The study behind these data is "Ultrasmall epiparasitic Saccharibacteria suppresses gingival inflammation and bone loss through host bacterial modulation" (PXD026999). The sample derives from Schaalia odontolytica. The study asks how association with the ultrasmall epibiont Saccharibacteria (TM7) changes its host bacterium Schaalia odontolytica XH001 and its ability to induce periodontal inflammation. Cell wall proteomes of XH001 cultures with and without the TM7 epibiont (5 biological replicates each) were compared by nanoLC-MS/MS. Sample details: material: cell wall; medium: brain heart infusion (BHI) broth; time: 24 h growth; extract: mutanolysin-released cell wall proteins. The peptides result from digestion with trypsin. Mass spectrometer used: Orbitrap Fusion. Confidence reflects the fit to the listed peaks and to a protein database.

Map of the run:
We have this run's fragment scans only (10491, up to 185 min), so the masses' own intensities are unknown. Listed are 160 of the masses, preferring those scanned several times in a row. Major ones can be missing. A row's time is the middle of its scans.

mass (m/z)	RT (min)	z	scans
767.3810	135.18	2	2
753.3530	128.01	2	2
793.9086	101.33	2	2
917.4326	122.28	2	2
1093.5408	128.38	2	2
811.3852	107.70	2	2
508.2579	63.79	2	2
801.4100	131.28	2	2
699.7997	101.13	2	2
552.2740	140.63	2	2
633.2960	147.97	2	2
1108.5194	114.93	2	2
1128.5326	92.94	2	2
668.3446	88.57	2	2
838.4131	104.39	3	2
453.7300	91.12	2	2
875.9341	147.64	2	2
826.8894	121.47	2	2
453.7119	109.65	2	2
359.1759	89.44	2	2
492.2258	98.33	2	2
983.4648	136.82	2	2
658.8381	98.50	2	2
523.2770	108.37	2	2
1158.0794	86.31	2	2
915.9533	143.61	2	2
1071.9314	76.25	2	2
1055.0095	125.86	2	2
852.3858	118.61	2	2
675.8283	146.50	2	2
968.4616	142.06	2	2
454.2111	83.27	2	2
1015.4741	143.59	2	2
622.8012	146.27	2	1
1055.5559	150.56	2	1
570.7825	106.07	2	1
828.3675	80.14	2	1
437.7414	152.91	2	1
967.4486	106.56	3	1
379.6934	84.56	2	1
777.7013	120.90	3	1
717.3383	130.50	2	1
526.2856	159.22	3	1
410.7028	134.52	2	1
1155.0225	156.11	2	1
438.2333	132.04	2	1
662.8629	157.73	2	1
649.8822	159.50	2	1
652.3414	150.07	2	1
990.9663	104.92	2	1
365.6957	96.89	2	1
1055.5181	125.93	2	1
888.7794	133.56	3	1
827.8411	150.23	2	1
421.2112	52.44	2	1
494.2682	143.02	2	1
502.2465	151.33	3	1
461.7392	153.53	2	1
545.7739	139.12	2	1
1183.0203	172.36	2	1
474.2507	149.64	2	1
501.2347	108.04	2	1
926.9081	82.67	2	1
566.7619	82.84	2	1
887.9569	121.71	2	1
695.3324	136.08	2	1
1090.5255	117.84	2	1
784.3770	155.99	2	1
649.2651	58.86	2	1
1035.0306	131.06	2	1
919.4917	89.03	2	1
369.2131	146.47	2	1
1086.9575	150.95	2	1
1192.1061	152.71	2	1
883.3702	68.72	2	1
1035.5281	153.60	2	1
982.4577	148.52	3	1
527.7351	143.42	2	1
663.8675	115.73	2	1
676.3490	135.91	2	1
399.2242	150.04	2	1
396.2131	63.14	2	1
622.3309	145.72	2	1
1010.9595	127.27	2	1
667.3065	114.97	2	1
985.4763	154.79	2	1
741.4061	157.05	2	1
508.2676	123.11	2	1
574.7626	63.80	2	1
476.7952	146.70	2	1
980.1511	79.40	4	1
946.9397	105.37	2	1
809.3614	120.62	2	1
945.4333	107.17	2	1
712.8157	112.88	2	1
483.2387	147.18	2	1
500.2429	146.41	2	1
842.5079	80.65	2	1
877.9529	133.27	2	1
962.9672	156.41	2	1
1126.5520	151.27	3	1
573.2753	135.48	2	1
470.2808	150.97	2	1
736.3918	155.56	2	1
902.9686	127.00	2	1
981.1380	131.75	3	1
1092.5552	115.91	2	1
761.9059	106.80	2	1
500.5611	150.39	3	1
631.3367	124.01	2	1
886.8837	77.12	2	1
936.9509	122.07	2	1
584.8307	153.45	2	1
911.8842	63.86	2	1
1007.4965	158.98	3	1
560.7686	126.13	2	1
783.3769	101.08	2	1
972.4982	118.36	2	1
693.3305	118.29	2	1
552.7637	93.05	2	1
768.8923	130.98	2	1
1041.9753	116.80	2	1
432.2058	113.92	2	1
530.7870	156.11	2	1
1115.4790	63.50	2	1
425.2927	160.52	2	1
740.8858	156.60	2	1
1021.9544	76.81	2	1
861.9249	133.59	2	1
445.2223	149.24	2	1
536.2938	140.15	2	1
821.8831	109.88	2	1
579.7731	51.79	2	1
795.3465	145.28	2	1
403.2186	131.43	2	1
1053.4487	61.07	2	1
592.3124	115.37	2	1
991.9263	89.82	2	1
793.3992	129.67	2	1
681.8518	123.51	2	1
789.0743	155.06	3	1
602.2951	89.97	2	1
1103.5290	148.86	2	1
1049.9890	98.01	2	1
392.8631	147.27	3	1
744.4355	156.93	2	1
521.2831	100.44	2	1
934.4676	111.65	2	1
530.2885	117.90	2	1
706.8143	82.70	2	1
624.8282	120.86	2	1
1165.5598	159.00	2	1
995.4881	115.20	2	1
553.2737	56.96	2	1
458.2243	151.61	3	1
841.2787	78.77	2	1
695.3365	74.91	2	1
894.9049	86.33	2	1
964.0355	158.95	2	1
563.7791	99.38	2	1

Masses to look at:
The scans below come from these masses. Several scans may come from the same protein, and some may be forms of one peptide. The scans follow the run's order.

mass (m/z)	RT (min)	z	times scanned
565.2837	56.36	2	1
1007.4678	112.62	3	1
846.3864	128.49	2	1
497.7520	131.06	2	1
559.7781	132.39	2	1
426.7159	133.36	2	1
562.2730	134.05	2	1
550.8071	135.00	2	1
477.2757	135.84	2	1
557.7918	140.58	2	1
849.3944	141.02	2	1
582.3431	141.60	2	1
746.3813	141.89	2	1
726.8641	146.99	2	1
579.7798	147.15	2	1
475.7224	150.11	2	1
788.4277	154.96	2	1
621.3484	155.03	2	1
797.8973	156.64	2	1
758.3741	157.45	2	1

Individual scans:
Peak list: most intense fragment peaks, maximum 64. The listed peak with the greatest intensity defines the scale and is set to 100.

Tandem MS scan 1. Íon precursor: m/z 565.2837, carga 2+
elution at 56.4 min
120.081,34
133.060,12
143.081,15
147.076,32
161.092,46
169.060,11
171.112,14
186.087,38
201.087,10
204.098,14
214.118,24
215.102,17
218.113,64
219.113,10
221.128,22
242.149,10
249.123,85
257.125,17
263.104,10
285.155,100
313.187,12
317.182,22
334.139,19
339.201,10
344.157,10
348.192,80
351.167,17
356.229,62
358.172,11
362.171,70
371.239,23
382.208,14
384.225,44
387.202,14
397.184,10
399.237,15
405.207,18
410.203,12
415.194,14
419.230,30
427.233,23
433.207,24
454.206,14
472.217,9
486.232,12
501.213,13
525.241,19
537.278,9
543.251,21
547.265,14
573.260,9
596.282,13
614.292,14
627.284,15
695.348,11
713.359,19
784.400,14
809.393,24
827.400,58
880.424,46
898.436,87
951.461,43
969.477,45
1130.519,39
Possible peptides:
* GQAGIGAGASGAAAA (prob. 0.90)
From: Cysteine--tRNA ligase (cysS, A0A0V8RZS3)
Explained peaks:
120.081,34 [n/a]
133.060,12 [n/a]
143.081,15 [y2-18]
147.076,32 [n/a]
161.092,46 [y2]
169.060,11 [b2-17]
171.112,14 [n/a]
186.087,38 [b2]
201.087,10 [n/a]
204.098,14 [n/a]
214.118,24 [y3-18]
215.102,17 [n/a]
218.113,64 [n/a]
219.113,10 [n/a]
221.128,22 [n/a]
242.149,10 [int. AGI]
249.123,85 [n/a]
257.125,17 [b3]
263.104,10 [n/a]
285.155,100 [y4-18]
313.187,12 [n/a]
317.182,22 [n/a]
334.139,19 [n/a]
339.201,10 [n/a]
344.157,10 [n/a]
348.192,80 [n/a]
351.167,17 [n/a]
356.229,62 [n/a]
358.172,11 [n/a]
362.171,70 [n/a]
371.239,23 [n/a]
382.208,14 [n/a]
384.225,44 [n/a]
387.202,14 [n/a]
397.184,10 [n/a]
399.237,15 [a5]
405.207,18 [n/a]
410.203,12 [b5-17]
415.194,14 [n/a]
419.230,30 [n/a]
427.233,23 [b5]
433.207,24 [n/a]
454.206,14 [n/a]
472.217,9 [n/a]
486.232,12 [n/a]
501.213,13 [n/a]
525.241,19 [n/a]
537.278,9 [b7-18]
543.251,21 [n/a]
547.265,14 [n/a]
573.260,9 [n/a]
596.282,13 [n/a]
614.292,14 [n/a]
627.284,15 [n/a]
695.348,11 [n/a]
713.359,19 [n/a]
784.400,14 [n/a]
809.393,24 [b11-18]
827.400,58 [b11]
880.424,46 [b12-18]
898.436,87 [b12]
951.461,43 [b13-18]
969.477,45 [b13]
1130.519,39 [n/a]

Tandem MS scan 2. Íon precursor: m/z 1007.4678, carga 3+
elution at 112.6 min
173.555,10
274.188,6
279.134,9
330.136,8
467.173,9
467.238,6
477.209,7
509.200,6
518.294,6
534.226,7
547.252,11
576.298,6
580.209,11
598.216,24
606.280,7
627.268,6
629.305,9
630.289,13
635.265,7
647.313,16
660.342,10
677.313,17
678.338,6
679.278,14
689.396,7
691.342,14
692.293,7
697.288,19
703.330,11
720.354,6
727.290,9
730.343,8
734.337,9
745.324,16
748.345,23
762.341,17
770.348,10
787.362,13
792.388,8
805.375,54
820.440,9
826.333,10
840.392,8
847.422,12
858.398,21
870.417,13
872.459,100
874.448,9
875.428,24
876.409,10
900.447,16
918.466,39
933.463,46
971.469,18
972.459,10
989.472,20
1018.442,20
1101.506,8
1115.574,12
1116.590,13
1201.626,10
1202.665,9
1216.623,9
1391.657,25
Possible peptides:
* AVSPSDSTDSAPAEAEESATGSVPAQGVTGSR as its M+2 isotope (prob. 0.60)
From: DUF3071 domain-containing protein (APY09_08510, A0A0V8RR01), if the peptide is right
Explained peaks:
173.555,10 [n/a]
274.188,6 [n/a]
279.134,9 [n/a]
330.136,8 [n/a]
467.173,9 [n/a]
467.238,6 [n/a]
477.209,7 [n/a]
509.200,6 [n/a]
518.294,6 [n/a]
534.226,7 [n/a]
547.252,11 [n/a]
576.298,6 [n/a]
580.209,11 [n/a]
598.216,24 [n/a]
606.280,7 [n/a]
627.268,6 [n/a]
629.305,9 [n/a]
630.289,13 [n/a]
635.265,7 [n/a]
647.313,16 [n/a]
660.342,10 [n/a]
677.313,17 [n/a]
678.338,6 [n/a]
679.278,14 [n/a]
689.396,7 [n/a]
691.342,14 [n/a]
692.293,7 [n/a]
697.288,19 [n/a]
703.330,11 [n/a]
720.354,6 [n/a]
727.290,9 [n/a]
730.343,8 [n/a]
734.337,9 [n/a]
745.324,16 [b8]
748.345,23 [n/a]
762.341,17 [n/a]
770.348,10 [n/a]
787.362,13 [n/a]
792.388,8 [n/a]
805.375,54 [n/a]
820.440,9 [n/a]
826.333,10 [n/a]
840.392,8 [n/a]
847.422,12 [n/a]
858.398,21 [n/a]
870.417,13 [n/a]
872.459,100 [y9]
874.448,9 [n/a]
875.428,24 [n/a]
876.409,10 [n/a]
900.447,16 [n/a]
918.466,39 [n/a]
933.463,46 [n/a]
971.469,18 [n/a]
972.459,10 [n/a]
989.472,20 [n/a]
1018.442,20 [b11]
1101.506,8 [n/a]
1115.574,12 [y12]
1116.590,13 [n/a]
1201.626,10 [n/a]
1202.665,9 [n/a]
1216.623,9 [y13]
1391.657,25 [n/a]

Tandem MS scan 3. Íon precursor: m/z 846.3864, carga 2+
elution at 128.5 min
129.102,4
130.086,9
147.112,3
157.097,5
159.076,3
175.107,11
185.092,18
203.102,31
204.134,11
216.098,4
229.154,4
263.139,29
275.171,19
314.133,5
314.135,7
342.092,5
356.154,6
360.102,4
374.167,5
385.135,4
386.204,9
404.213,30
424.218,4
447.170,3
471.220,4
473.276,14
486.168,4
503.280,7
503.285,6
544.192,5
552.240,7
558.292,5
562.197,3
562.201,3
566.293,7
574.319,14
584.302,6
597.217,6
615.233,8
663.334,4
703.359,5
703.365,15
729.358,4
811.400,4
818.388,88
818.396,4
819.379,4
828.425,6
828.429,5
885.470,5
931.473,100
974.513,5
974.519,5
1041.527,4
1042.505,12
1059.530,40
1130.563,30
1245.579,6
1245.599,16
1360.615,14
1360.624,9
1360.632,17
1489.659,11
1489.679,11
Possible peptides:
* TTEDDAQIDEAVEAGK (prob. 0.99)
From: Cysteine--tRNA ligase (cysS, A0A0V8RZS3)
Explained peaks:
129.102,4 [y1-18]
130.086,9 [y1-17]
147.112,3 [y1]
157.097,5 [n/a]
159.076,3 [n/a]
175.107,11 [a2]
185.092,18 [b2-18]
203.102,31 [b2]
204.134,11 [y2]
216.098,4 [n/a]
229.154,4 [n/a]
263.139,29 [n/a]
275.171,19 [y3]
314.133,5 [n/a]
314.135,7 [b3-18]
342.092,5 [int. EDD-18]
356.154,6 [n/a]
360.102,4 [int. EDD]
374.167,5 [n/a]
385.135,4 [n/a]
386.204,9 [y4-18]
404.213,30 [y4]
424.218,4 [n/a]
447.170,3 [b4]
471.220,4 [n/a]
473.276,14 [n/a]
486.168,4 [n/a]
503.280,7 [n/a]
503.285,6 [y5]
544.192,5 [b5-18]
552.240,7 [n/a]
558.292,5 [n/a]
562.197,3 [n/a]
562.201,3 [b5]
566.293,7 [n/a]
574.319,14 [y6]
584.302,6 [n/a]
597.217,6 [n/a]
615.233,8 [n/a]
663.334,4 [n/a]
703.359,5 [n/a]
703.365,15 [y7]
729.358,4 [n/a]
811.400,4 [n/a]
818.388,88 [y8]
818.396,4 [n/a]
819.379,4 [n/a]
828.425,6 [n/a]
828.429,5 [n/a]
885.470,5 [n/a]
931.473,100 [y9]
974.513,5 [n/a]
974.519,5 [n/a]
1041.527,4 [y10-18]
1042.505,12 [y10-17]
1059.530,40 [y10]
1130.563,30 [y11]
1245.579,6 [n/a]
1245.599,16 [y12]
1360.615,14 [n/a]
1360.624,9 [y13]
1360.632,17 [n/a]
1489.659,11 [y14]
1489.679,11 [n/a]

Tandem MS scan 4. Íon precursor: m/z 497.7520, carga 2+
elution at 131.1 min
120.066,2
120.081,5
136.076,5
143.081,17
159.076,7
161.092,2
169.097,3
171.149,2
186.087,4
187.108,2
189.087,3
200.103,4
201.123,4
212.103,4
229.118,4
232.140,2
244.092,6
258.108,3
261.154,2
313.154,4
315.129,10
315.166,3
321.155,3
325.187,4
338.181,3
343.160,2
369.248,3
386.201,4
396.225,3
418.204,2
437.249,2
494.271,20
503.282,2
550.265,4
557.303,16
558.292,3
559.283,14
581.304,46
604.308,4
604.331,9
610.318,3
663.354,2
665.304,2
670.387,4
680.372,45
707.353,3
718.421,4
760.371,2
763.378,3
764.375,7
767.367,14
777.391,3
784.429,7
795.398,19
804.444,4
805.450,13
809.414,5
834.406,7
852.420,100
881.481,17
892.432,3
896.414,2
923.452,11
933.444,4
Possible peptides:
* AAGDVSGVYR (prob. 0.99)
From: Cysteine--tRNA ligase (cysS, A0A0V8RZS3)
Explained peaks:
120.066,2 [n/a]
120.081,5 [n/a]
136.076,5 [Y immonium]
143.081,17 [b2]
159.076,7 [n/a]
161.092,2 [n/a]
169.097,3 [int. VS-18]
171.149,2 [n/a]
186.087,4 [n/a]
187.108,2 [int. VS]
189.087,3 [n/a]
200.103,4 [b3]
201.123,4 [n/a]
212.103,4 [n/a]
229.118,4 [n/a]
232.140,2 [n/a]
244.092,6 [int. AGD]
258.108,3 [n/a]
261.154,2 [n/a]
313.154,4 [n/a]
315.129,10 [b4]
315.166,3 [n/a]
321.155,3 [y2-17]
325.187,4 [n/a]
338.181,3 [y2]
343.160,2 [int. AGDV]
369.248,3 [n/a]
386.201,4 [n/a]
396.225,3 [n/a]
418.204,2 [y8-17^2]
437.249,2 [y3]
494.271,20 [y4]
503.282,2 [n/a]
550.265,4 [n/a]
557.303,16 [n/a]
558.292,3 [n/a]
559.283,14 [n/a]
581.304,46 [y5]
604.308,4 [n/a]
604.331,9 [n/a]
610.318,3 [n/a]
663.354,2 [n/a]
665.304,2 [n/a]
670.387,4 [n/a]
680.372,45 [y6]
707.353,3 [n/a]
718.421,4 [n/a]
760.371,2 [n/a]
763.378,3 [n/a]
764.375,7 [n/a]
767.367,14 [n/a]
777.391,3 [y7-18]
784.429,7 [n/a]
795.398,19 [y7]
804.444,4 [n/a]
805.450,13 [n/a]
809.414,5 [n/a]
834.406,7 [y8-18]
852.420,100 [y8]
881.481,17 [n/a]
892.432,3 [n/a]
896.414,2 [n/a]
923.452,11 [y9]
933.444,4 [n/a]

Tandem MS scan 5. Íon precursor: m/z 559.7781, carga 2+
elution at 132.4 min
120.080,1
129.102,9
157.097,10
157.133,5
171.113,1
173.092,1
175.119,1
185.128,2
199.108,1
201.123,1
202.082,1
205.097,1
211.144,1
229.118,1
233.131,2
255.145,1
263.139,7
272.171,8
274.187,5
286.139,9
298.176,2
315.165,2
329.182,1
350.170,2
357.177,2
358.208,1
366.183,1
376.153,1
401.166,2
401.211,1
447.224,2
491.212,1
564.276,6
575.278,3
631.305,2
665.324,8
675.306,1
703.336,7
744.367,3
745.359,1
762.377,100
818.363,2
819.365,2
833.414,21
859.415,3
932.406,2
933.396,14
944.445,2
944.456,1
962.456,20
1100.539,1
Possible peptides:
* GVEAPTYEPR (prob. 0.99)
From: Cysteine--tRNA ligase (cysS, A0A0V8RZS3)
Explained peaks:
120.080,1 [n/a]
129.102,9 [a2]
157.097,10 [b2]
157.133,5 [n/a]
171.113,1 [int. PT-28]
173.092,1 [n/a]
175.119,1 [y1]
185.128,2 [n/a]
199.108,1 [int. PT]
201.123,1 [int. VE-28]
202.082,1 [n/a]
205.097,1 [n/a]
211.144,1 [n/a]
229.118,1 [int. VE]
233.131,2 [n/a]
255.145,1 [y2-17]
263.139,7 [n/a]
272.171,8 [y2]
274.187,5 [n/a]
286.139,9 [b3]
298.176,2 [n/a]
315.165,2 [n/a]
329.182,1 [a4]
350.170,2 [n/a]
357.177,2 [b4]
358.208,1 [n/a]
366.183,1 [n/a]
376.153,1 [n/a]
401.166,2 [n/a]
401.211,1 [y3]
447.224,2 [n/a]
491.212,1 [int. PTYE]
564.276,6 [y4]
575.278,3 [n/a]
631.305,2 [n/a]
665.324,8 [y5]
675.306,1 [n/a]
703.336,7 [n/a]
744.367,3 [y6-18]
745.359,1 [n/a]
762.377,100 [y6]
818.363,2 [n/a]
819.365,2 [n/a]
833.414,21 [y7]
859.415,3 [n/a]
932.406,2 [n/a]
933.396,14 [n/a]
944.445,2 [n/a]
944.456,1 [n/a]
962.456,20 [y8]
1100.539,1 [n/a]

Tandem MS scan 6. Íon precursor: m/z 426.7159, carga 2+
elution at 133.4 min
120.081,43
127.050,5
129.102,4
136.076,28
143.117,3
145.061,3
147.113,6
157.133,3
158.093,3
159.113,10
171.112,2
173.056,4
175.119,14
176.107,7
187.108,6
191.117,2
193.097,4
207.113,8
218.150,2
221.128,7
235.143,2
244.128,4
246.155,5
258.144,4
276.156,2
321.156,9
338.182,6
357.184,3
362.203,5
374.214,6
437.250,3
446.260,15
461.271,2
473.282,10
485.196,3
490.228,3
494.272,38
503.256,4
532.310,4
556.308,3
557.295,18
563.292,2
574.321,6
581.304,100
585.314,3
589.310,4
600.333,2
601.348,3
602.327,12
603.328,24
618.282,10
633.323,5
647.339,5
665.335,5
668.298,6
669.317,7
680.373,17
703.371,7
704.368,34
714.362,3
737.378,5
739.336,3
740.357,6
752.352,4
Relative to scan 4, this peptide measures about 142.07 Da lighter. The peaks in common include scan 4's y2, y3, y4, y5 and y6. Shifted by that mass: scan 4's b4 to 173.056 (b2 here).
Possible peptides:
* GDVSGVYR (prob. 0.99)
From: Cysteine--tRNA ligase (cysS, A0A0V8RZS3)
Explained peaks:
120.081,43 [n/a]
127.050,5 [n/a]
129.102,4 [n/a]
136.076,28 [Y immonium]
143.117,3 [n/a]
145.061,3 [a2]
147.113,6 [n/a]
157.133,3 [n/a]
158.093,3 [y1-17]
159.113,10 [n/a]
171.112,2 [n/a]
173.056,4 [b2]
175.119,14 [y1]
176.107,7 [n/a]
187.108,6 [n/a]
191.117,2 [n/a]
193.097,4 [n/a]
207.113,8 [n/a]
218.150,2 [n/a]
221.128,7 [n/a]
235.143,2 [n/a]
244.128,4 [a3]
246.155,5 [n/a]
258.144,4 [n/a]
276.156,2 [n/a]
321.156,9 [y2-17]
338.182,6 [y2]
357.184,3 [n/a]
362.203,5 [n/a]
374.214,6 [n/a]
437.250,3 [y3]
446.260,15 [n/a]
461.271,2 [n/a]
473.282,10 [n/a]
485.196,3 [n/a]
490.228,3 [n/a]
494.272,38 [y4]
503.256,4 [n/a]
532.310,4 [n/a]
556.308,3 [n/a]
557.295,18 [n/a]
563.292,2 [y5-18]
574.321,6 [n/a]
581.304,100 [y5]
585.314,3 [n/a]
589.310,4 [n/a]
600.333,2 [n/a]
601.348,3 [n/a]
602.327,12 [n/a]
603.328,24 [n/a]
618.282,10 [n/a]
633.323,5 [n/a]
647.339,5 [n/a]
665.335,5 [n/a]
668.298,6 [n/a]
669.317,7 [n/a]
680.373,17 [y6]
703.371,7 [n/a]
704.368,34 [n/a]
714.362,3 [n/a]
737.378,5 [n/a]
739.336,3 [n/a]
740.357,6 [n/a]
752.352,4 [n/a]

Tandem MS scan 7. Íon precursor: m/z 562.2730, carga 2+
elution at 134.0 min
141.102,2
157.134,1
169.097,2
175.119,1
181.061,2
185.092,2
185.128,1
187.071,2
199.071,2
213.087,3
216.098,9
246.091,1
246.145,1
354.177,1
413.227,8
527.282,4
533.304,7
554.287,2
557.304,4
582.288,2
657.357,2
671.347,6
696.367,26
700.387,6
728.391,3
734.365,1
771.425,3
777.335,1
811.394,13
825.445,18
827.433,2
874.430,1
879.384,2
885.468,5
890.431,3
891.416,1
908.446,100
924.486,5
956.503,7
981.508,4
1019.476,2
Possible peptides:
* SQPDYGSLTR (prob. 0.99)
From: Cysteine--tRNA ligase (cysS, A0A0V8RZS3)
Explained peaks:
141.102,2 [n/a]
157.134,1 [n/a]
169.097,2 [n/a]
175.119,1 [y1]
181.061,2 [n/a]
185.092,2 [int. PD-28]
185.128,1 [n/a]
187.071,2 [n/a]
199.071,2 [b2-17]
213.087,3 [int. PD]
216.098,9 [b2]
246.091,1 [n/a]
246.145,1 [n/a]
354.177,1 [n/a]
413.227,8 [n/a]
527.282,4 [n/a]
533.304,7 [y5]
554.287,2 [n/a]
557.304,4 [n/a]
582.288,2 [n/a]
657.357,2 [n/a]
671.347,6 [n/a]
696.367,26 [y6]
700.387,6 [n/a]
728.391,3 [n/a]
734.365,1 [n/a]
771.425,3 [n/a]
777.335,1 [n/a]
811.394,13 [y7]
825.445,18 [n/a]
827.433,2 [n/a]
874.430,1 [n/a]
879.384,2 [n/a]
885.468,5 [n/a]
890.431,3 [y8-18]
891.416,1 [y8-17]
908.446,100 [y8]
924.486,5 [n/a]
956.503,7 [n/a]
981.508,4 [n/a]
1019.476,2 [y9-17]

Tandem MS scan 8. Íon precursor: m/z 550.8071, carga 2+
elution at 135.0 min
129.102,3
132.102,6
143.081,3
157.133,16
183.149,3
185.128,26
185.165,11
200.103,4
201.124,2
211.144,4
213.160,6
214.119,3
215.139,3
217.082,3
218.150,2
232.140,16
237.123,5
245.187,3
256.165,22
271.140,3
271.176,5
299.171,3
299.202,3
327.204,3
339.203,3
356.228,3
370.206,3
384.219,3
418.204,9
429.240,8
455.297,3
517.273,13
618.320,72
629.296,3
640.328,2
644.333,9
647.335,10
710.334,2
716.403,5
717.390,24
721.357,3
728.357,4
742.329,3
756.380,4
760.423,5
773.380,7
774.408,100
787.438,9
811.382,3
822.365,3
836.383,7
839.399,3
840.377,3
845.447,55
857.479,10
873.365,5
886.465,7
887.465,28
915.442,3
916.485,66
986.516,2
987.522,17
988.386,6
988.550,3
Possible peptides:
* LAAAGVTVADGR (prob. 0.99)
From: Cysteine--tRNA ligase (cysS, A0A0V8RZS3)
Explained peaks:
129.102,3 [n/a]
132.102,6 [n/a]
143.081,3 [int. AA]
157.133,16 [a2]
183.149,3 [n/a]
185.128,26 [b2]
185.165,11 [n/a]
200.103,4 [int. AAG]
201.124,2 [int. VT]
211.144,4 [n/a]
213.160,6 [n/a]
214.119,3 [int. AAA]
215.139,3 [n/a]
217.082,3 [n/a]
218.150,2 [n/a]
232.140,16 [y2]
237.123,5 [n/a]
245.187,3 [n/a]
256.165,22 [b3]
271.140,3 [int. AAAG]
271.176,5 [n/a]
299.171,3 [int. AAGV]
299.202,3 [n/a]
327.204,3 [b4]
339.203,3 [n/a]
356.228,3 [n/a]
370.206,3 [n/a]
384.219,3 [n/a]
418.204,9 [y4]
429.240,8 [n/a]
455.297,3 [n/a]
517.273,13 [y5]
618.320,72 [y6]
629.296,3 [n/a]
640.328,2 [n/a]
644.333,9 [n/a]
647.335,10 [n/a]
710.334,2 [n/a]
716.403,5 [n/a]
717.390,24 [y7]
721.357,3 [n/a]
728.357,4 [n/a]
742.329,3 [n/a]
756.380,4 [n/a]
760.423,5 [n/a]
773.380,7 [n/a]
774.408,100 [y8]
787.438,9 [n/a]
811.382,3 [n/a]
822.365,3 [n/a]
836.383,7 [n/a]
839.399,3 [n/a]
840.377,3 [n/a]
845.447,55 [y9]
857.479,10 [n/a]
873.365,5 [n/a]
886.465,7 [n/a]
887.465,28 [n/a]
915.442,3 [n/a]
916.485,66 [y10]
986.516,2 [n/a]
987.522,17 [y11]
988.386,6 [n/a]
988.550,3 [n/a]

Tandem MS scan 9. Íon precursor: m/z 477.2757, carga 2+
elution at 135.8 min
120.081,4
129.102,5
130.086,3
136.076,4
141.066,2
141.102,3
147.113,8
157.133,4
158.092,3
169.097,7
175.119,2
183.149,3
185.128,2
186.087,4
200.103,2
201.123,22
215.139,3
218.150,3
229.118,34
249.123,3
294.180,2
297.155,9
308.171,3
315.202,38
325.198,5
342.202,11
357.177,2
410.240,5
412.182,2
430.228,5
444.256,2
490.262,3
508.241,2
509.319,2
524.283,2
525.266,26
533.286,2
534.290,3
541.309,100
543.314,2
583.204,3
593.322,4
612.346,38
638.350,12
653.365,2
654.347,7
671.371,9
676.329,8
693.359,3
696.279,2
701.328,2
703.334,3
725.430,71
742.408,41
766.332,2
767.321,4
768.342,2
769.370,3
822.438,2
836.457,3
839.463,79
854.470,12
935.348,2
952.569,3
Possible peptides:
* VELAPARPT (prob. 0.90)
From: DUF3071 domain-containing protein (APY09_08510, A0A0V8RR01)
Explained peaks:
120.081,4 [n/a]
129.102,5 [n/a]
130.086,3 [n/a]
136.076,4 [n/a]
141.066,2 [n/a]
141.102,3 [int. AP-28]
147.113,8 [n/a]
157.133,4 [int. LA-28]
158.092,3 [n/a]
169.097,7 [int. AP]
175.119,2 [n/a]
183.149,3 [n/a]
185.128,2 [int. LA]
186.087,4 [n/a]
200.103,2 [n/a]
201.123,22 [a2]
215.139,3 [n/a]
218.150,3 [n/a]
229.118,34 [b2]
249.123,3 [n/a]
294.180,2 [n/a]
297.155,9 [n/a]
308.171,3 [n/a]
315.202,38 [n/a]
325.198,5 [int. PAR]
342.202,11 [b3]
357.177,2 [n/a]
410.240,5 [n/a]
412.182,2 [n/a]
430.228,5 [n/a]
444.256,2 [y4]
490.262,3 [n/a]
508.241,2 [n/a]
509.319,2 [n/a]
524.283,2 [y5-17]
525.266,26 [n/a]
533.286,2 [n/a]
534.290,3 [n/a]
541.309,100 [y5]
543.314,2 [n/a]
583.204,3 [n/a]
593.322,4 [n/a]
612.346,38 [y6]
638.350,12 [n/a]
653.365,2 [n/a]
654.347,7 [n/a]
671.371,9 [n/a]
676.329,8 [n/a]
693.359,3 [n/a]
696.279,2 [n/a]
701.328,2 [n/a]
703.334,3 [n/a]
725.430,71 [y7]
742.408,41 [n/a]
766.332,2 [n/a]
767.321,4 [n/a]
768.342,2 [n/a]
769.370,3 [n/a]
822.438,2 [n/a]
836.457,3 [y8-18]
839.463,79 [n/a]
854.470,12 [y8]
935.348,2 [n/a]
952.569,3 [n/a]
Further peaks fit a co-eluting peptide: IPAQIDPAK (2+), giving y1 147.113, y2 218.150, y3 315.202, b4 410.240, y4 430.228, y5 543.314, b6 638.350, y6 671.371, y7 742.408, y8 839.463

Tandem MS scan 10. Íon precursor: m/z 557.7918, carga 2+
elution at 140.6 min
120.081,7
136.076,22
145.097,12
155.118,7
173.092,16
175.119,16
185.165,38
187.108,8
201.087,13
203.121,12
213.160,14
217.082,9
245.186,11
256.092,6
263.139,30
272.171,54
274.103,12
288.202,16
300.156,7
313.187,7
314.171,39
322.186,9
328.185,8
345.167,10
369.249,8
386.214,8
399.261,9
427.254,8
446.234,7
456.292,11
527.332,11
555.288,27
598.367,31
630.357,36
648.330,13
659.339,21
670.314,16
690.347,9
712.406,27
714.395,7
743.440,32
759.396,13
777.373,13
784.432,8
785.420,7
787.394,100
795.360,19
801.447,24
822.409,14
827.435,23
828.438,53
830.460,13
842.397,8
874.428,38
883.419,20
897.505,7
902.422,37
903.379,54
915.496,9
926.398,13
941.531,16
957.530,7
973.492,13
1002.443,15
Possible peptides:
* IVDPSAEDLR (prob. 0.99)
From: DUF3071 domain-containing protein (APY09_08510, A0A0V8RR01)
Explained peaks:
120.081,7 [n/a]
136.076,22 [n/a]
145.097,12 [n/a]
155.118,7 [n/a]
173.092,16 [n/a]
175.119,16 [y1]
185.165,38 [a2]
187.108,8 [n/a]
201.087,13 [n/a]
203.121,12 [n/a]
213.160,14 [b2]
217.082,9 [n/a]
245.186,11 [n/a]
256.092,6 [n/a]
263.139,30 [n/a]
272.171,54 [n/a]
274.103,12 [n/a]
288.202,16 [y2]
300.156,7 [n/a]
313.187,7 [n/a]
314.171,39 [n/a]
322.186,9 [n/a]
328.185,8 [b3]
345.167,10 [n/a]
369.249,8 [n/a]
386.214,8 [n/a]
399.261,9 [n/a]
427.254,8 [n/a]
446.234,7 [n/a]
456.292,11 [n/a]
527.332,11 [n/a]
555.288,27 [n/a]
598.367,31 [n/a]
630.357,36 [n/a]
648.330,13 [n/a]
659.339,21 [n/a]
670.314,16 [n/a]
690.347,9 [y6]
712.406,27 [n/a]
714.395,7 [n/a]
743.440,32 [n/a]
759.396,13 [n/a]
777.373,13 [n/a]
784.432,8 [n/a]
785.420,7 [n/a]
787.394,100 [y7]
795.360,19 [n/a]
801.447,24 [n/a]
822.409,14 [n/a]
827.435,23 [n/a]
828.438,53 [n/a]
830.460,13 [n/a]
842.397,8 [n/a]
874.428,38 [n/a]
883.419,20 [n/a]
897.505,7 [n/a]
902.422,37 [y8]
903.379,54 [n/a]
915.496,9 [n/a]
926.398,13 [n/a]
941.531,16 [n/a]
957.530,7 [n/a]
973.492,13 [n/a]
1002.443,15 [n/a]

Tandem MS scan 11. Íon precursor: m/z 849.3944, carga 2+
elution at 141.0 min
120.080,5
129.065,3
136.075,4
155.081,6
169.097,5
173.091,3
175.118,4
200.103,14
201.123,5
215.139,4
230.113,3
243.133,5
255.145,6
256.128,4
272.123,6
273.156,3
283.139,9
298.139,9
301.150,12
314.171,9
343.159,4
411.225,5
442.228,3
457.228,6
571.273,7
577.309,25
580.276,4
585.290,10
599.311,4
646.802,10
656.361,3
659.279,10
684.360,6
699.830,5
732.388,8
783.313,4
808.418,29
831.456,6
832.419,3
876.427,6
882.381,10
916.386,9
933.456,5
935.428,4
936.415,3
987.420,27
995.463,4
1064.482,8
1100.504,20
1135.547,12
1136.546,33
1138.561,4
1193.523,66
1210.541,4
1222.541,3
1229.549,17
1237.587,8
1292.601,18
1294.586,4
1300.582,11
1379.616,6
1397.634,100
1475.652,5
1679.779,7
Possible peptides:
* AGATPAEIAEQHGMEVS (prob. 0.99)
From: DUF3071 domain-containing protein (APY09_08510, A0A0V8RR01)
Explained peaks:
120.080,5 [n/a]
129.065,3 [b2]
136.075,4 [n/a]
155.081,6 [n/a]
169.097,5 [n/a]
173.091,3 [n/a]
175.118,4 [n/a]
200.103,14 [b3]
201.123,5 [n/a]
215.139,4 [n/a]
230.113,3 [int. GAT]
243.133,5 [n/a]
255.145,6 [n/a]
256.128,4 [n/a]
272.123,6 [n/a]
273.156,3 [a4]
283.139,9 [b4-18]
298.139,9 [int. PAE]
301.150,12 [b4]
314.171,9 [int. AEI]
343.159,4 [n/a]
411.225,5 [int. PAEI]
442.228,3 [int. IAEQ]
457.228,6 [n/a]
571.273,7 [n/a]
577.309,25 [n/a]
580.276,4 [b7-18]
585.290,10 [n/a]
599.311,4 [n/a]
646.802,10 [n/a]
656.361,3 [n/a]
659.279,10 [y6]
684.360,6 [n/a]
699.830,5 [n/a]
732.388,8 [n/a]
783.313,4 [n/a]
808.418,29 [n/a]
831.456,6 [n/a]
832.419,3 [n/a]
876.427,6 [n/a]
882.381,10 [n/a]
916.386,9 [y8]
933.456,5 [n/a]
935.428,4 [n/a]
936.415,3 [n/a]
987.420,27 [y9]
995.463,4 [n/a]
1064.482,8 [n/a]
1100.504,20 [y10]
1135.547,12 [n/a]
1136.546,33 [n/a]
1138.561,4 [n/a]
1193.523,66 [n/a]
1210.541,4 [n/a]
1222.541,3 [n/a]
1229.549,17 [y11]
1237.587,8 [n/a]
1292.601,18 [n/a]
1294.586,4 [n/a]
1300.582,11 [y12]
1379.616,6 [y13-18]
1397.634,100 [y13]
1475.652,5 [b15-18]
1679.779,7 [n/a]

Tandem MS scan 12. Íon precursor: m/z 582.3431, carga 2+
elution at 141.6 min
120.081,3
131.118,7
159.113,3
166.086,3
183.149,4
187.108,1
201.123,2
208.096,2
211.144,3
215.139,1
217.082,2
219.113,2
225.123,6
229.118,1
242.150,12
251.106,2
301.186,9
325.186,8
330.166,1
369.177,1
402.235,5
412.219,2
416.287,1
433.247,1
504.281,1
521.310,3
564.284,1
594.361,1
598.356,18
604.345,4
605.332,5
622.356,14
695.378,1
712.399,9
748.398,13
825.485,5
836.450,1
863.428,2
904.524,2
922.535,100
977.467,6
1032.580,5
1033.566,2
Possible peptides:
* IQPLNPVTPGK (prob. 0.98)
From: Cysteine--tRNA ligase (cysS, A0A0V8RZS3)
Explained peaks:
120.081,3 [n/a]
131.118,7 [n/a]
159.113,3 [n/a]
166.086,3 [n/a]
183.149,4 [int. PL-28]
187.108,1 [y2-17]
201.123,2 [int. VT]
208.096,2 [n/a]
211.144,3 [int. PL]
215.139,1 [n/a]
217.082,2 [n/a]
219.113,2 [n/a]
225.123,6 [b2-17]
229.118,1 [n/a]
242.150,12 [b2]
251.106,2 [n/a]
301.186,9 [y3]
325.186,8 [int. PLN]
330.166,1 [n/a]
369.177,1 [n/a]
402.235,5 [y4]
412.219,2 [int. NPVT]
416.287,1 [n/a]
433.247,1 [n/a]
504.281,1 [n/a]
521.310,3 [int. PLNPV]
564.284,1 [n/a]
594.361,1 [n/a]
598.356,18 [y6]
604.345,4 [n/a]
605.332,5 [n/a]
622.356,14 [int. PLNPVT]
695.378,1 [y7-17]
712.399,9 [y7]
748.398,13 [n/a]
825.485,5 [y8]
836.450,1 [n/a]
863.428,2 [n/a]
904.524,2 [y9-18]
922.535,100 [y9]
977.467,6 [n/a]
1032.580,5 [y10-18]
1033.566,2 [y10-17]

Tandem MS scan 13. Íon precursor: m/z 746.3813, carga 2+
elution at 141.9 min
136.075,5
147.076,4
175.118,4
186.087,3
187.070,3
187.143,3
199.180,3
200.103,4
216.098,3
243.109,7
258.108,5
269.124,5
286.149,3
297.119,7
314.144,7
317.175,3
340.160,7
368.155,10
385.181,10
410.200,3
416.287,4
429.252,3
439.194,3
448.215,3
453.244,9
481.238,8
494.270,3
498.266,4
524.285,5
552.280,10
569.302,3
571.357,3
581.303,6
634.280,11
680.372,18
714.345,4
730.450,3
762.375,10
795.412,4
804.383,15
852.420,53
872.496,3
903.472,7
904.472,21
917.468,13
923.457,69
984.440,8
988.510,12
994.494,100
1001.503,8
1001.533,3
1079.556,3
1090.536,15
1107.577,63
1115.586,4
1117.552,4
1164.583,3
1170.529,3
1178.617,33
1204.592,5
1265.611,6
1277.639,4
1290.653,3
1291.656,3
Against scan 4, this peptide measures about 497.26 Da heavier. Recurring here: scan 4's y4, y5, y6, y8 and y9.
Possible peptides:
* AGNAALAAGDVSGVYR (prob. 0.99)
From: Cysteine--tRNA ligase (cysS, A0A0V8RZS3)
Explained peaks:
136.075,5 [Y immonium]
147.076,4 [n/a]
175.118,4 [y1]
186.087,3 [int. NA]
187.070,3 [n/a]
187.143,3 [n/a]
199.180,3 [n/a]
200.103,4 [int. AAG]
216.098,3 [n/a]
243.109,7 [b3]
258.108,5 [n/a]
269.124,5 [n/a]
286.149,3 [a4]
297.119,7 [b4-17]
314.144,7 [b4]
317.175,3 [n/a]
340.160,7 [n/a]
368.155,10 [b5-17]
385.181,10 [b5]
410.200,3 [n/a]
416.287,4 [n/a]
429.252,3 [n/a]
439.194,3 [n/a]
448.215,3 [n/a]
453.244,9 [n/a]
481.238,8 [b6-17]
494.270,3 [y4]
498.266,4 [b6]
524.285,5 [n/a]
552.280,10 [b7-17]
569.302,3 [b7]
571.357,3 [n/a]
581.303,6 [y5]
634.280,11 [n/a]
680.372,18 [y6]
714.345,4 [n/a]
730.450,3 [n/a]
762.375,10 [n/a]
795.412,4 [n/a]
804.383,15 [n/a]
852.420,53 [y8]
872.496,3 [n/a]
903.472,7 [n/a]
904.472,21 [n/a]
917.468,13 [n/a]
923.457,69 [y9]
984.440,8 [n/a]
988.510,12 [n/a]
994.494,100 [y10]
1001.503,8 [n/a]
1001.533,3 [n/a]
1079.556,3 [n/a]
1090.536,15 [n/a]
1107.577,63 [y11]
1115.586,4 [n/a]
1117.552,4 [n/a]
1164.583,3 [n/a]
1170.529,3 [n/a]
1178.617,33 [y12]
1204.592,5 [n/a]
1265.611,6 [n/a]
1277.639,4 [n/a]
1290.653,3 [n/a]
1291.656,3 [n/a]

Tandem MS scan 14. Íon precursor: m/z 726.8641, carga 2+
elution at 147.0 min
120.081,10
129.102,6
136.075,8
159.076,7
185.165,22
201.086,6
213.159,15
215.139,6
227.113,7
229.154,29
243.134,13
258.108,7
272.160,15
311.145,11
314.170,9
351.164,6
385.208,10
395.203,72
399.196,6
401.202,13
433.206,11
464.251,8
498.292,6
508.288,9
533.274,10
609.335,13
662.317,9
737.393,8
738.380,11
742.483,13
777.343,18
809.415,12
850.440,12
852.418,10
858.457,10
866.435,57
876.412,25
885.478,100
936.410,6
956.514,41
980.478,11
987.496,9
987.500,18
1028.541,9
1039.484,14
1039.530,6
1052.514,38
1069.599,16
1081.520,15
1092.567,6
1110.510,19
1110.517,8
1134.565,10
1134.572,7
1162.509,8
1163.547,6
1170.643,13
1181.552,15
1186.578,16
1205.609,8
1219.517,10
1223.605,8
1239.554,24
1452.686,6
Possible peptides:
* SAIEWGAETLPAAH (prob. 0.99)
From: Cysteine--tRNA ligase (cysS, A0A0V8RZS3)
Explained peaks:
120.081,10 [n/a]
129.102,6 [n/a]
136.075,8 [n/a]
159.076,7 [b2]
185.165,22 [n/a]
201.086,6 [n/a]
213.159,15 [n/a]
215.139,6 [n/a]
227.113,7 [y2]
229.154,29 [n/a]
243.134,13 [n/a]
258.108,7 [int. GAE]
272.160,15 [b3]
311.145,11 [n/a]
314.170,9 [int. AIE]
351.164,6 [n/a]
385.208,10 [n/a]
395.203,72 [y4]
399.196,6 [n/a]
401.202,13 [b4]
433.206,11 [n/a]
464.251,8 [n/a]
498.292,6 [n/a]
508.288,9 [y5]
533.274,10 [n/a]
609.335,13 [y6]
662.317,9 [n/a]
737.393,8 [n/a]
738.380,11 [y7]
742.483,13 [n/a]
777.343,18 [n/a]
809.415,12 [y8]
850.440,12 [n/a]
852.418,10 [n/a]
858.457,10 [n/a]
866.435,57 [y9]
876.412,25 [n/a]
885.478,100 [n/a]
936.410,6 [n/a]
956.514,41 [n/a]
980.478,11 [n/a]
987.496,9 [n/a]
987.500,18 [n/a]
1028.541,9 [n/a]
1039.484,14 [n/a]
1039.530,6 [n/a]
1052.514,38 [y10]
1069.599,16 [n/a]
1081.520,15 [n/a]
1092.567,6 [n/a]
1110.510,19 [n/a]
1110.517,8 [n/a]
1134.565,10 [n/a]
1134.572,7 [n/a]
1162.509,8 [n/a]
1163.547,6 [y11-18]
1170.643,13 [n/a]
1181.552,15 [y11]
1186.578,16 [n/a]
1205.609,8 [n/a]
1219.517,10 [n/a]
1223.605,8 [n/a]
1239.554,24 [n/a]
1452.686,6 [n/a]

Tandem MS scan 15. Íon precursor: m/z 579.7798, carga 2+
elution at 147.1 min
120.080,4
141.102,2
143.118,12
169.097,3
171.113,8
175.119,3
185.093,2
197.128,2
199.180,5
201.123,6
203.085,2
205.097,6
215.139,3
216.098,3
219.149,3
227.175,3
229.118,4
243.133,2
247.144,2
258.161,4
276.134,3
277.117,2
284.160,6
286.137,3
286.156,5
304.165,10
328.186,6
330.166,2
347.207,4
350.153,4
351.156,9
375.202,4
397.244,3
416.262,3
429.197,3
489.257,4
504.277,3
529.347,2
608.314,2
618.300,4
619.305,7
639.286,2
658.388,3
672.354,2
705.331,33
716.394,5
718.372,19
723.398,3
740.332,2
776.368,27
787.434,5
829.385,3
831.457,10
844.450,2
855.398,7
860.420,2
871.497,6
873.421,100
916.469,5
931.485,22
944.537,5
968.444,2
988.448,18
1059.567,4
Possible peptides:
* GLDPASEQWR (prob. 0.99)
From: Cysteine--tRNA ligase (cysS, A0A0V8RZS3)
Explained peaks:
120.080,4 [n/a]
141.102,2 [int. PA-28]
143.118,12 [a2]
169.097,3 [int. PA]
171.113,8 [b2]
175.119,3 [y1]
185.093,2 [n/a]
197.128,2 [n/a]
199.180,5 [n/a]
201.123,6 [int. LD-28]
203.085,2 [n/a]
205.097,6 [n/a]
215.139,3 [n/a]
216.098,3 [n/a]
219.149,3 [n/a]
227.175,3 [n/a]
229.118,4 [int. LD]
243.133,2 [n/a]
247.144,2 [n/a]
258.161,4 [n/a]
276.134,3 [n/a]
277.117,2 [n/a]
284.160,6 [n/a]
286.137,3 [b3]
286.156,5 [n/a]
304.165,10 [n/a]
328.186,6 [n/a]
330.166,2 [n/a]
347.207,4 [n/a]
350.153,4 [n/a]
351.156,9 [n/a]
375.202,4 [n/a]
397.244,3 [n/a]
416.262,3 [n/a]
429.197,3 [n/a]
489.257,4 [y3]
504.277,3 [n/a]
529.347,2 [n/a]
608.314,2 [n/a]
618.300,4 [y4]
619.305,7 [n/a]
639.286,2 [n/a]
658.388,3 [n/a]
672.354,2 [n/a]
705.331,33 [y5]
716.394,5 [n/a]
718.372,19 [n/a]
723.398,3 [n/a]
740.332,2 [n/a]
776.368,27 [y6]
787.434,5 [n/a]
829.385,3 [n/a]
831.457,10 [n/a]
844.450,2 [n/a]
855.398,7 [n/a]
860.420,2 [n/a]
871.497,6 [n/a]
873.421,100 [y7]
916.469,5 [n/a]
931.485,22 [n/a]
944.537,5 [n/a]
968.444,2 [n/a]
988.448,18 [y8]
1059.567,4 [n/a]

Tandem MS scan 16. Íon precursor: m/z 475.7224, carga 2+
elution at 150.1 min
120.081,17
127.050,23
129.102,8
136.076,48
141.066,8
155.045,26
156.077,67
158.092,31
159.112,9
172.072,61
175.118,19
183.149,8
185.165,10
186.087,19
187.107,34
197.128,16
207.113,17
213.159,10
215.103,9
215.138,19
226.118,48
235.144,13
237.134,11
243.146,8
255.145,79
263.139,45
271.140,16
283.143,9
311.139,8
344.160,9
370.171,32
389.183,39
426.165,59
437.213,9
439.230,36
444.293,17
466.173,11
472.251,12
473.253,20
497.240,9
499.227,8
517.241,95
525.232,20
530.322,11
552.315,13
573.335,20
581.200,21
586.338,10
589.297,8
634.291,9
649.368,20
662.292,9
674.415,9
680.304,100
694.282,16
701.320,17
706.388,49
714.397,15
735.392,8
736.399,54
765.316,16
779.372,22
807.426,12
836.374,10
Possible peptides:
* GNVYFDVH (prob. 0.99)
From: Cysteine--tRNA ligase (cysS, A0A0V8RZS3)
Explained peaks:
120.081,17 [F immonium]
127.050,23 [n/a]
129.102,8 [n/a]
136.076,48 [Y immonium]
141.066,8 [n/a]
155.045,26 [b2-17]
156.077,67 [y1]
158.092,31 [n/a]
159.112,9 [n/a]
172.072,61 [b2]
175.118,19 [n/a]
183.149,8 [n/a]
185.165,10 [n/a]
186.087,19 [n/a]
187.107,34 [n/a]
197.128,16 [n/a]
207.113,17 [n/a]
213.159,10 [n/a]
215.103,9 [n/a]
215.138,19 [n/a]
226.118,48 [n/a]
235.144,13 [n/a]
237.134,11 [y2-18]
243.146,8 [a3]
255.145,79 [y2]
263.139,45 [n/a]
271.140,16 [b3]
283.143,9 [n/a]
311.139,8 [n/a]
344.160,9 [n/a]
370.171,32 [y3]
389.183,39 [n/a]
426.165,59 [int. YFD]
437.213,9 [n/a]
439.230,36 [n/a]
444.293,17 [n/a]
466.173,11 [n/a]
472.251,12 [n/a]
473.253,20 [n/a]
497.240,9 [n/a]
499.227,8 [y4-18]
517.241,95 [y4]
525.232,20 [int. VYFD]
530.322,11 [n/a]
552.315,13 [n/a]
573.335,20 [n/a]
581.200,21 [n/a]
586.338,10 [n/a]
589.297,8 [n/a]
634.291,9 [n/a]
649.368,20 [n/a]
662.292,9 [y5-18]
674.415,9 [n/a]
680.304,100 [y5]
694.282,16 [n/a]
701.320,17 [n/a]
706.388,49 [n/a]
714.397,15 [n/a]
735.392,8 [n/a]
736.399,54 [n/a]
765.316,16 [n/a]
779.372,22 [y6]
807.426,12 [n/a]
836.374,10 [n/a]

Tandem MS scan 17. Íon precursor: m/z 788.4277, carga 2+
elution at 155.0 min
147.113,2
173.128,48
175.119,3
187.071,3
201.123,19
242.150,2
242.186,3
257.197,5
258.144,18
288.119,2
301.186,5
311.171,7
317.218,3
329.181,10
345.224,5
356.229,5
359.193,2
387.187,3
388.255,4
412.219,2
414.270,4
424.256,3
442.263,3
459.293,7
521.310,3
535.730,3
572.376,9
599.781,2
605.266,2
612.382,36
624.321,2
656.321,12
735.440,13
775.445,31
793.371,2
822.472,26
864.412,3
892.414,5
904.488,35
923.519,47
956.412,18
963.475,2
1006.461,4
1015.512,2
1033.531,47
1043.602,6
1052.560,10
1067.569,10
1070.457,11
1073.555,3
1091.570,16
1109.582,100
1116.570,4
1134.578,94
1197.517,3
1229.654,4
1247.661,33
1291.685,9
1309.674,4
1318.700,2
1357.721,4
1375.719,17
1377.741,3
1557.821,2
Possible peptides:
* SIGALTEEYPAVAVR (prob. 0.90)
From: Cysteine--tRNA ligase (cysS, A0A0V8RZS3)
Explained peaks:
147.113,2 [n/a]
173.128,48 [a2]
175.119,3 [y1]
187.071,3 [n/a]
201.123,19 [b2]
242.150,2 [int. IGA]
242.186,3 [n/a]
257.197,5 [n/a]
258.144,18 [b3]
288.119,2 [n/a]
301.186,5 [a4]
311.171,7 [b4-18]
317.218,3 [n/a]
329.181,10 [b4]
345.224,5 [y3]
356.229,5 [n/a]
359.193,2 [n/a]
387.187,3 [n/a]
388.255,4 [n/a]
412.219,2 [n/a]
414.270,4 [a5]
424.256,3 [b5-18]
442.263,3 [b5]
459.293,7 [n/a]
521.310,3 [n/a]
535.730,3 [n/a]
572.376,9 [n/a]
599.781,2 [n/a]
605.266,2 [n/a]
612.382,36 [y6]
624.321,2 [n/a]
656.321,12 [n/a]
735.440,13 [n/a]
775.445,31 [y7]
793.371,2 [n/a]
822.472,26 [n/a]
864.412,3 [n/a]
892.414,5 [n/a]
904.488,35 [y8]
923.519,47 [n/a]
956.412,18 [n/a]
963.475,2 [n/a]
1006.461,4 [n/a]
1015.512,2 [y9-18]
1033.531,47 [y9]
1043.602,6 [n/a]
1052.560,10 [n/a]
1067.569,10 [n/a]
1070.457,11 [n/a]
1073.555,3 [n/a]
1091.570,16 [n/a]
1109.582,100 [n/a]
1116.570,4 [y10-18]
1134.578,94 [y10]
1197.517,3 [n/a]
1229.654,4 [y11-18]
1247.661,33 [y11]
1291.685,9 [n/a]
1309.674,4 [n/a]
1318.700,2 [y12]
1357.721,4 [y13-18]
1375.719,17 [y13]
1377.741,3 [n/a]
1557.821,2 [n/a]

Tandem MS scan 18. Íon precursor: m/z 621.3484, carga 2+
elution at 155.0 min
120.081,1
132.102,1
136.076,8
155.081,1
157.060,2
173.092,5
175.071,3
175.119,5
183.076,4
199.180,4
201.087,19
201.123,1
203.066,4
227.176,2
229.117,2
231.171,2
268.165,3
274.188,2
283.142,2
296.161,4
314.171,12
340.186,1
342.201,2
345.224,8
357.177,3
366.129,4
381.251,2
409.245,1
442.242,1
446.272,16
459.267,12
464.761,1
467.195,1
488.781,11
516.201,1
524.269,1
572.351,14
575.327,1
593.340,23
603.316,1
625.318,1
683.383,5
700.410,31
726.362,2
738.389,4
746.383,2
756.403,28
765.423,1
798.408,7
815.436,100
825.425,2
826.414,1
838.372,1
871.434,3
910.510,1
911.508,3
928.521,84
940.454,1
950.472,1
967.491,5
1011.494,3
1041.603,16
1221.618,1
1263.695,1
Possible peptides:
* EAIIDQLNAVR (prob. 0.50)
* EAILDQLNAVR (prob. 0.50)
From: DUF3071 domain-containing protein (APY09_08510, A0A0V8RR01)
Explained peaks (best match):
120.081,1 [n/a]
132.102,1 [n/a]
136.076,8 [n/a]
155.081,1 [n/a]
157.060,2 [n/a]
173.092,5 [a2]
175.071,3 [n/a]
175.119,5 [y1]
183.076,4 [b2-18]
199.180,4 [int. II-28]
201.087,19 [b2]
201.123,1 [int. ID-28]
203.066,4 [n/a]
227.176,2 [int. II]
229.117,2 [int. ID]
231.171,2 [n/a]
268.165,3 [n/a]
274.188,2 [y2]
283.142,2 [n/a]
296.161,4 [b3-18]
314.171,12 [b3]
340.186,1 [n/a]
342.201,2 [int. IID]
345.224,8 [y3]
357.177,3 [int. IDQ]
366.129,4 [n/a]
381.251,2 [n/a]
409.245,1 [b4-18]
442.242,1 [y4-17]
446.272,16 [n/a]
459.267,12 [y4]
464.761,1 [y8^2]
467.195,1 [n/a]
488.781,11 [n/a]
516.201,1 [n/a]
524.269,1 [b5-18]
572.351,14 [y5]
575.327,1 [n/a]
593.340,23 [n/a]
603.316,1 [n/a]
625.318,1 [n/a]
683.383,5 [y6-17]
700.410,31 [y6]
726.362,2 [n/a]
738.389,4 [n/a]
746.383,2 [n/a]
756.403,28 [n/a]
765.423,1 [n/a]
798.408,7 [y7-17]
815.436,100 [y7]
825.425,2 [n/a]
826.414,1 [n/a]
838.372,1 [n/a]
871.434,3 [n/a]
910.510,1 [y8-18]
911.508,3 [n/a]
928.521,84 [y8]
940.454,1 [n/a]
950.472,1 [n/a]
967.491,5 [n/a]
1011.494,3 [n/a]
1041.603,16 [y9]
1221.618,1 [n/a]
1263.695,1 [n/a]

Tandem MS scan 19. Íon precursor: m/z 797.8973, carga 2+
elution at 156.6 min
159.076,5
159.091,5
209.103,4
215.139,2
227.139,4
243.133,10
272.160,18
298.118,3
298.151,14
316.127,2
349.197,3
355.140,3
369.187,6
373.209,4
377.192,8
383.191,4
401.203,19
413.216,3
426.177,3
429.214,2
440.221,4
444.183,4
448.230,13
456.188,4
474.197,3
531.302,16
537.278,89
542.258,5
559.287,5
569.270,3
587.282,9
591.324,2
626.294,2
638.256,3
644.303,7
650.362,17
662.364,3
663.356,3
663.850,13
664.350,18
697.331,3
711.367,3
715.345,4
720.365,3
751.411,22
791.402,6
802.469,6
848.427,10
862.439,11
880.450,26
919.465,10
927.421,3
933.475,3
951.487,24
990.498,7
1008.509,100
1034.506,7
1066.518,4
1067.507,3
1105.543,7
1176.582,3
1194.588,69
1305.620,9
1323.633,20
Relative to scan 14, this peptide measures about 142.07 Da heavier. Shared peaks include scan 14's b2, b3 and b4. Shifted by that mass: scan 14's y2 to 369.187 (y4 here), y4 to 537.278 (y6 here), y5 to 650.362 (y7 here), y6 to 751.411 (y8 here), y7 to 880.450 (y9 here).
Possible peptides:
* SAIEWGAETLPAAHAA (prob. 0.99)
From: Cysteine--tRNA ligase (cysS, A0A0V8RZS3)
Explained peaks:
159.076,5 [b2]
159.091,5 [W immonium]
209.103,4 [int. AH]
215.139,2 [int. TL]
227.139,4 [n/a]
243.133,10 [int. IE]
272.160,18 [b3]
298.118,3 [int. EW-18]
298.151,14 [y3]
316.127,2 [int. EW]
349.197,3 [n/a]
355.140,3 [n/a]
369.187,6 [y4]
373.209,4 [a4]
377.192,8 [int. PAAH]
383.191,4 [b4-18]
401.203,19 [b4]
413.216,3 [n/a]
426.177,3 [n/a]
429.214,2 [int. IEW]
440.221,4 [y5]
444.183,4 [n/a]
448.230,13 [int. PAAHA]
456.188,4 [n/a]
474.197,3 [n/a]
531.302,16 [n/a]
537.278,89 [y6]
542.258,5 [n/a]
559.287,5 [a5]
569.270,3 [b5-18]
587.282,9 [b5]
591.324,2 [n/a]
626.294,2 [b6-18]
638.256,3 [n/a]
644.303,7 [b6]
650.362,17 [y7]
662.364,3 [n/a]
663.356,3 [n/a]
663.850,13 [n/a]
664.350,18 [n/a]
697.331,3 [b7-18]
711.367,3 [n/a]
715.345,4 [b7]
720.365,3 [n/a]
751.411,22 [y8]
791.402,6 [n/a]
802.469,6 [n/a]
848.427,10 [n/a]
862.439,11 [y9-18]
880.450,26 [y9]
919.465,10 [n/a]
927.421,3 [b9-18]
933.475,3 [y10-18]
951.487,24 [y10]
990.498,7 [y11-18]
1008.509,100 [y11]
1034.506,7 [n/a]
1066.518,4 [n/a]
1067.507,3 [n/a]
1105.543,7 [n/a]
1176.582,3 [y12-18]
1194.588,69 [y12]
1305.620,9 [y13-18]
1323.633,20 [y13]

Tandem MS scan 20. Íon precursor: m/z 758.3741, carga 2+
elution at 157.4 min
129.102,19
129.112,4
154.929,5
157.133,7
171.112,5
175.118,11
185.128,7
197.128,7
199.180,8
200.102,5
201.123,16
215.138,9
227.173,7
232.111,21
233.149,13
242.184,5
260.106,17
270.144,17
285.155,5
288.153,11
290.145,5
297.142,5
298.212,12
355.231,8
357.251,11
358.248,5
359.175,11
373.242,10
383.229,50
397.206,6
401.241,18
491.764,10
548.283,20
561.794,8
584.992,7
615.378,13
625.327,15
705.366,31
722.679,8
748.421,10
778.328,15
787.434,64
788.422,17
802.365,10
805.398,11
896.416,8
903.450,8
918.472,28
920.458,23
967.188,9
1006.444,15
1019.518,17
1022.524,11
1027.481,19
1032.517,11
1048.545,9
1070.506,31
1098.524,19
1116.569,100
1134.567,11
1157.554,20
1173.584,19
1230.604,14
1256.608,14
Possible peptides:
* IGDGGPTMGDLVLDR (prob. 0.99)
From: DUF3071 domain-containing protein (APY09_08510, A0A0V8RR01)
Explained peaks:
129.102,19 [n/a]
129.112,4 [R immonium]
154.929,5 [n/a]
157.133,7 [n/a]
171.112,5 [b2]
175.118,11 [y1]
185.128,7 [n/a]
197.128,7 [n/a]
199.180,8 [n/a]
200.102,5 [n/a]
201.123,16 [n/a]
215.138,9 [n/a]
227.173,7 [n/a]
232.111,21 [n/a]
233.149,13 [n/a]
242.184,5 [n/a]
260.106,17 [n/a]
270.144,17 [n/a]
285.155,5 [n/a]
288.153,11 [n/a]
290.145,5 [y2]
297.142,5 [n/a]
298.212,12 [n/a]
355.231,8 [n/a]
357.251,11 [n/a]
358.248,5 [n/a]
359.175,11 [n/a]
373.242,10 [n/a]
383.229,50 [n/a]
397.206,6 [n/a]
401.241,18 [n/a]
491.764,10 [n/a]
548.283,20 [n/a]
561.794,8 [n/a]
584.992,7 [n/a]
615.378,13 [y5]
625.327,15 [n/a]
705.366,31 [n/a]
722.679,8 [n/a]
748.421,10 [n/a]
778.328,15 [n/a]
787.434,64 [y7]
788.422,17 [n/a]
802.365,10 [n/a]
805.398,11 [n/a]
896.416,8 [n/a]
903.450,8 [n/a]
918.472,28 [y8]
920.458,23 [n/a]
967.188,9 [n/a]
1006.444,15 [n/a]
1019.518,17 [y9]
1022.524,11 [n/a]
1027.481,19 [n/a]
1032.517,11 [n/a]
1048.545,9 [n/a]
1070.506,31 [n/a]
1098.524,19 [n/a]
1116.569,100 [y10]
1134.567,11 [n/a]
1157.554,20 [n/a]
1173.584,19 [y11]
1230.604,14 [y12]
1256.608,14 [n/a]

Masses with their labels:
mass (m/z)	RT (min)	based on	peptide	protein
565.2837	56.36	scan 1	GQAGIGAGASGAAAA	cysS
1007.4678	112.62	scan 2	AVSPSDSTDSAPAEAEESATGSVPAQGVTGSR as its M+2 isotope (uncertain)	DUF3071 domain-containing protein (A0A0V8RR01), if the peptide is right
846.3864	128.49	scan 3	TTEDDAQIDEAVEAGK	cysS
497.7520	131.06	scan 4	AAGDVSGVYR	cysS
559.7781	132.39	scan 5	GVEAPTYEPR	cysS
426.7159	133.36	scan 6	GDVSGVYR	cysS
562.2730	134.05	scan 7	SQPDYGSLTR	cysS
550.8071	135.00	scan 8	LAAAGVTVADGR	cysS
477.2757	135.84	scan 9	VELAPARPT	DUF3071 domain-containing protein (A0A0V8RR01)
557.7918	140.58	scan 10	IVDPSAEDLR	DUF3071 domain-containing protein (A0A0V8RR01)
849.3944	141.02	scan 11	AGATPAEIAEQHGMEVS	DUF3071 domain-containing protein (A0A0V8RR01)
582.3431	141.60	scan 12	IQPLNPVTPGK	cysS
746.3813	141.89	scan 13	AGNAALAAGDVSGVYR	cysS
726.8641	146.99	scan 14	SAIEWGAETLPAAH	cysS
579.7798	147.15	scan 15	GLDPASEQWR	cysS
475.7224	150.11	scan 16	GNVYFDVH	cysS
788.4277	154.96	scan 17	SIGALTEEYPAVAVR	cysS
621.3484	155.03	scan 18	EAIIDQLNAVR (I or L uncertain)	DUF3071 domain-containing protein (A0A0V8RR01)
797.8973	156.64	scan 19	SAIEWGAETLPAAHAA	cysS
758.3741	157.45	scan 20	IGDGGPTMGDLVLDR	DUF3071 domain-containing protein (A0A0V8RR01)

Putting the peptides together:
- Scans 1, 3, 4, 5, 6, 7, 8, 12, 13, 14, 15, 16, 17 and 19: 14 peptides of Cysteine--tRNA ligase (cysS, A0A0V8RZS3). These scans cover residues 12-22, 104-113, 140-157, 165-180, 283-297, 307-322, 379-394, 407-431 and 466-477 of its 485 residues.
- Scans 9, 10, 11, 18 and 20: 5 peptides of DUF3071 domain-containing protein (APY09_08510, A0A0V8RR01). These scans cover residues 45-53, 65-81, 106-120, 202-211 and 214-224 of its 416 residues. Scan 2 may belong here too.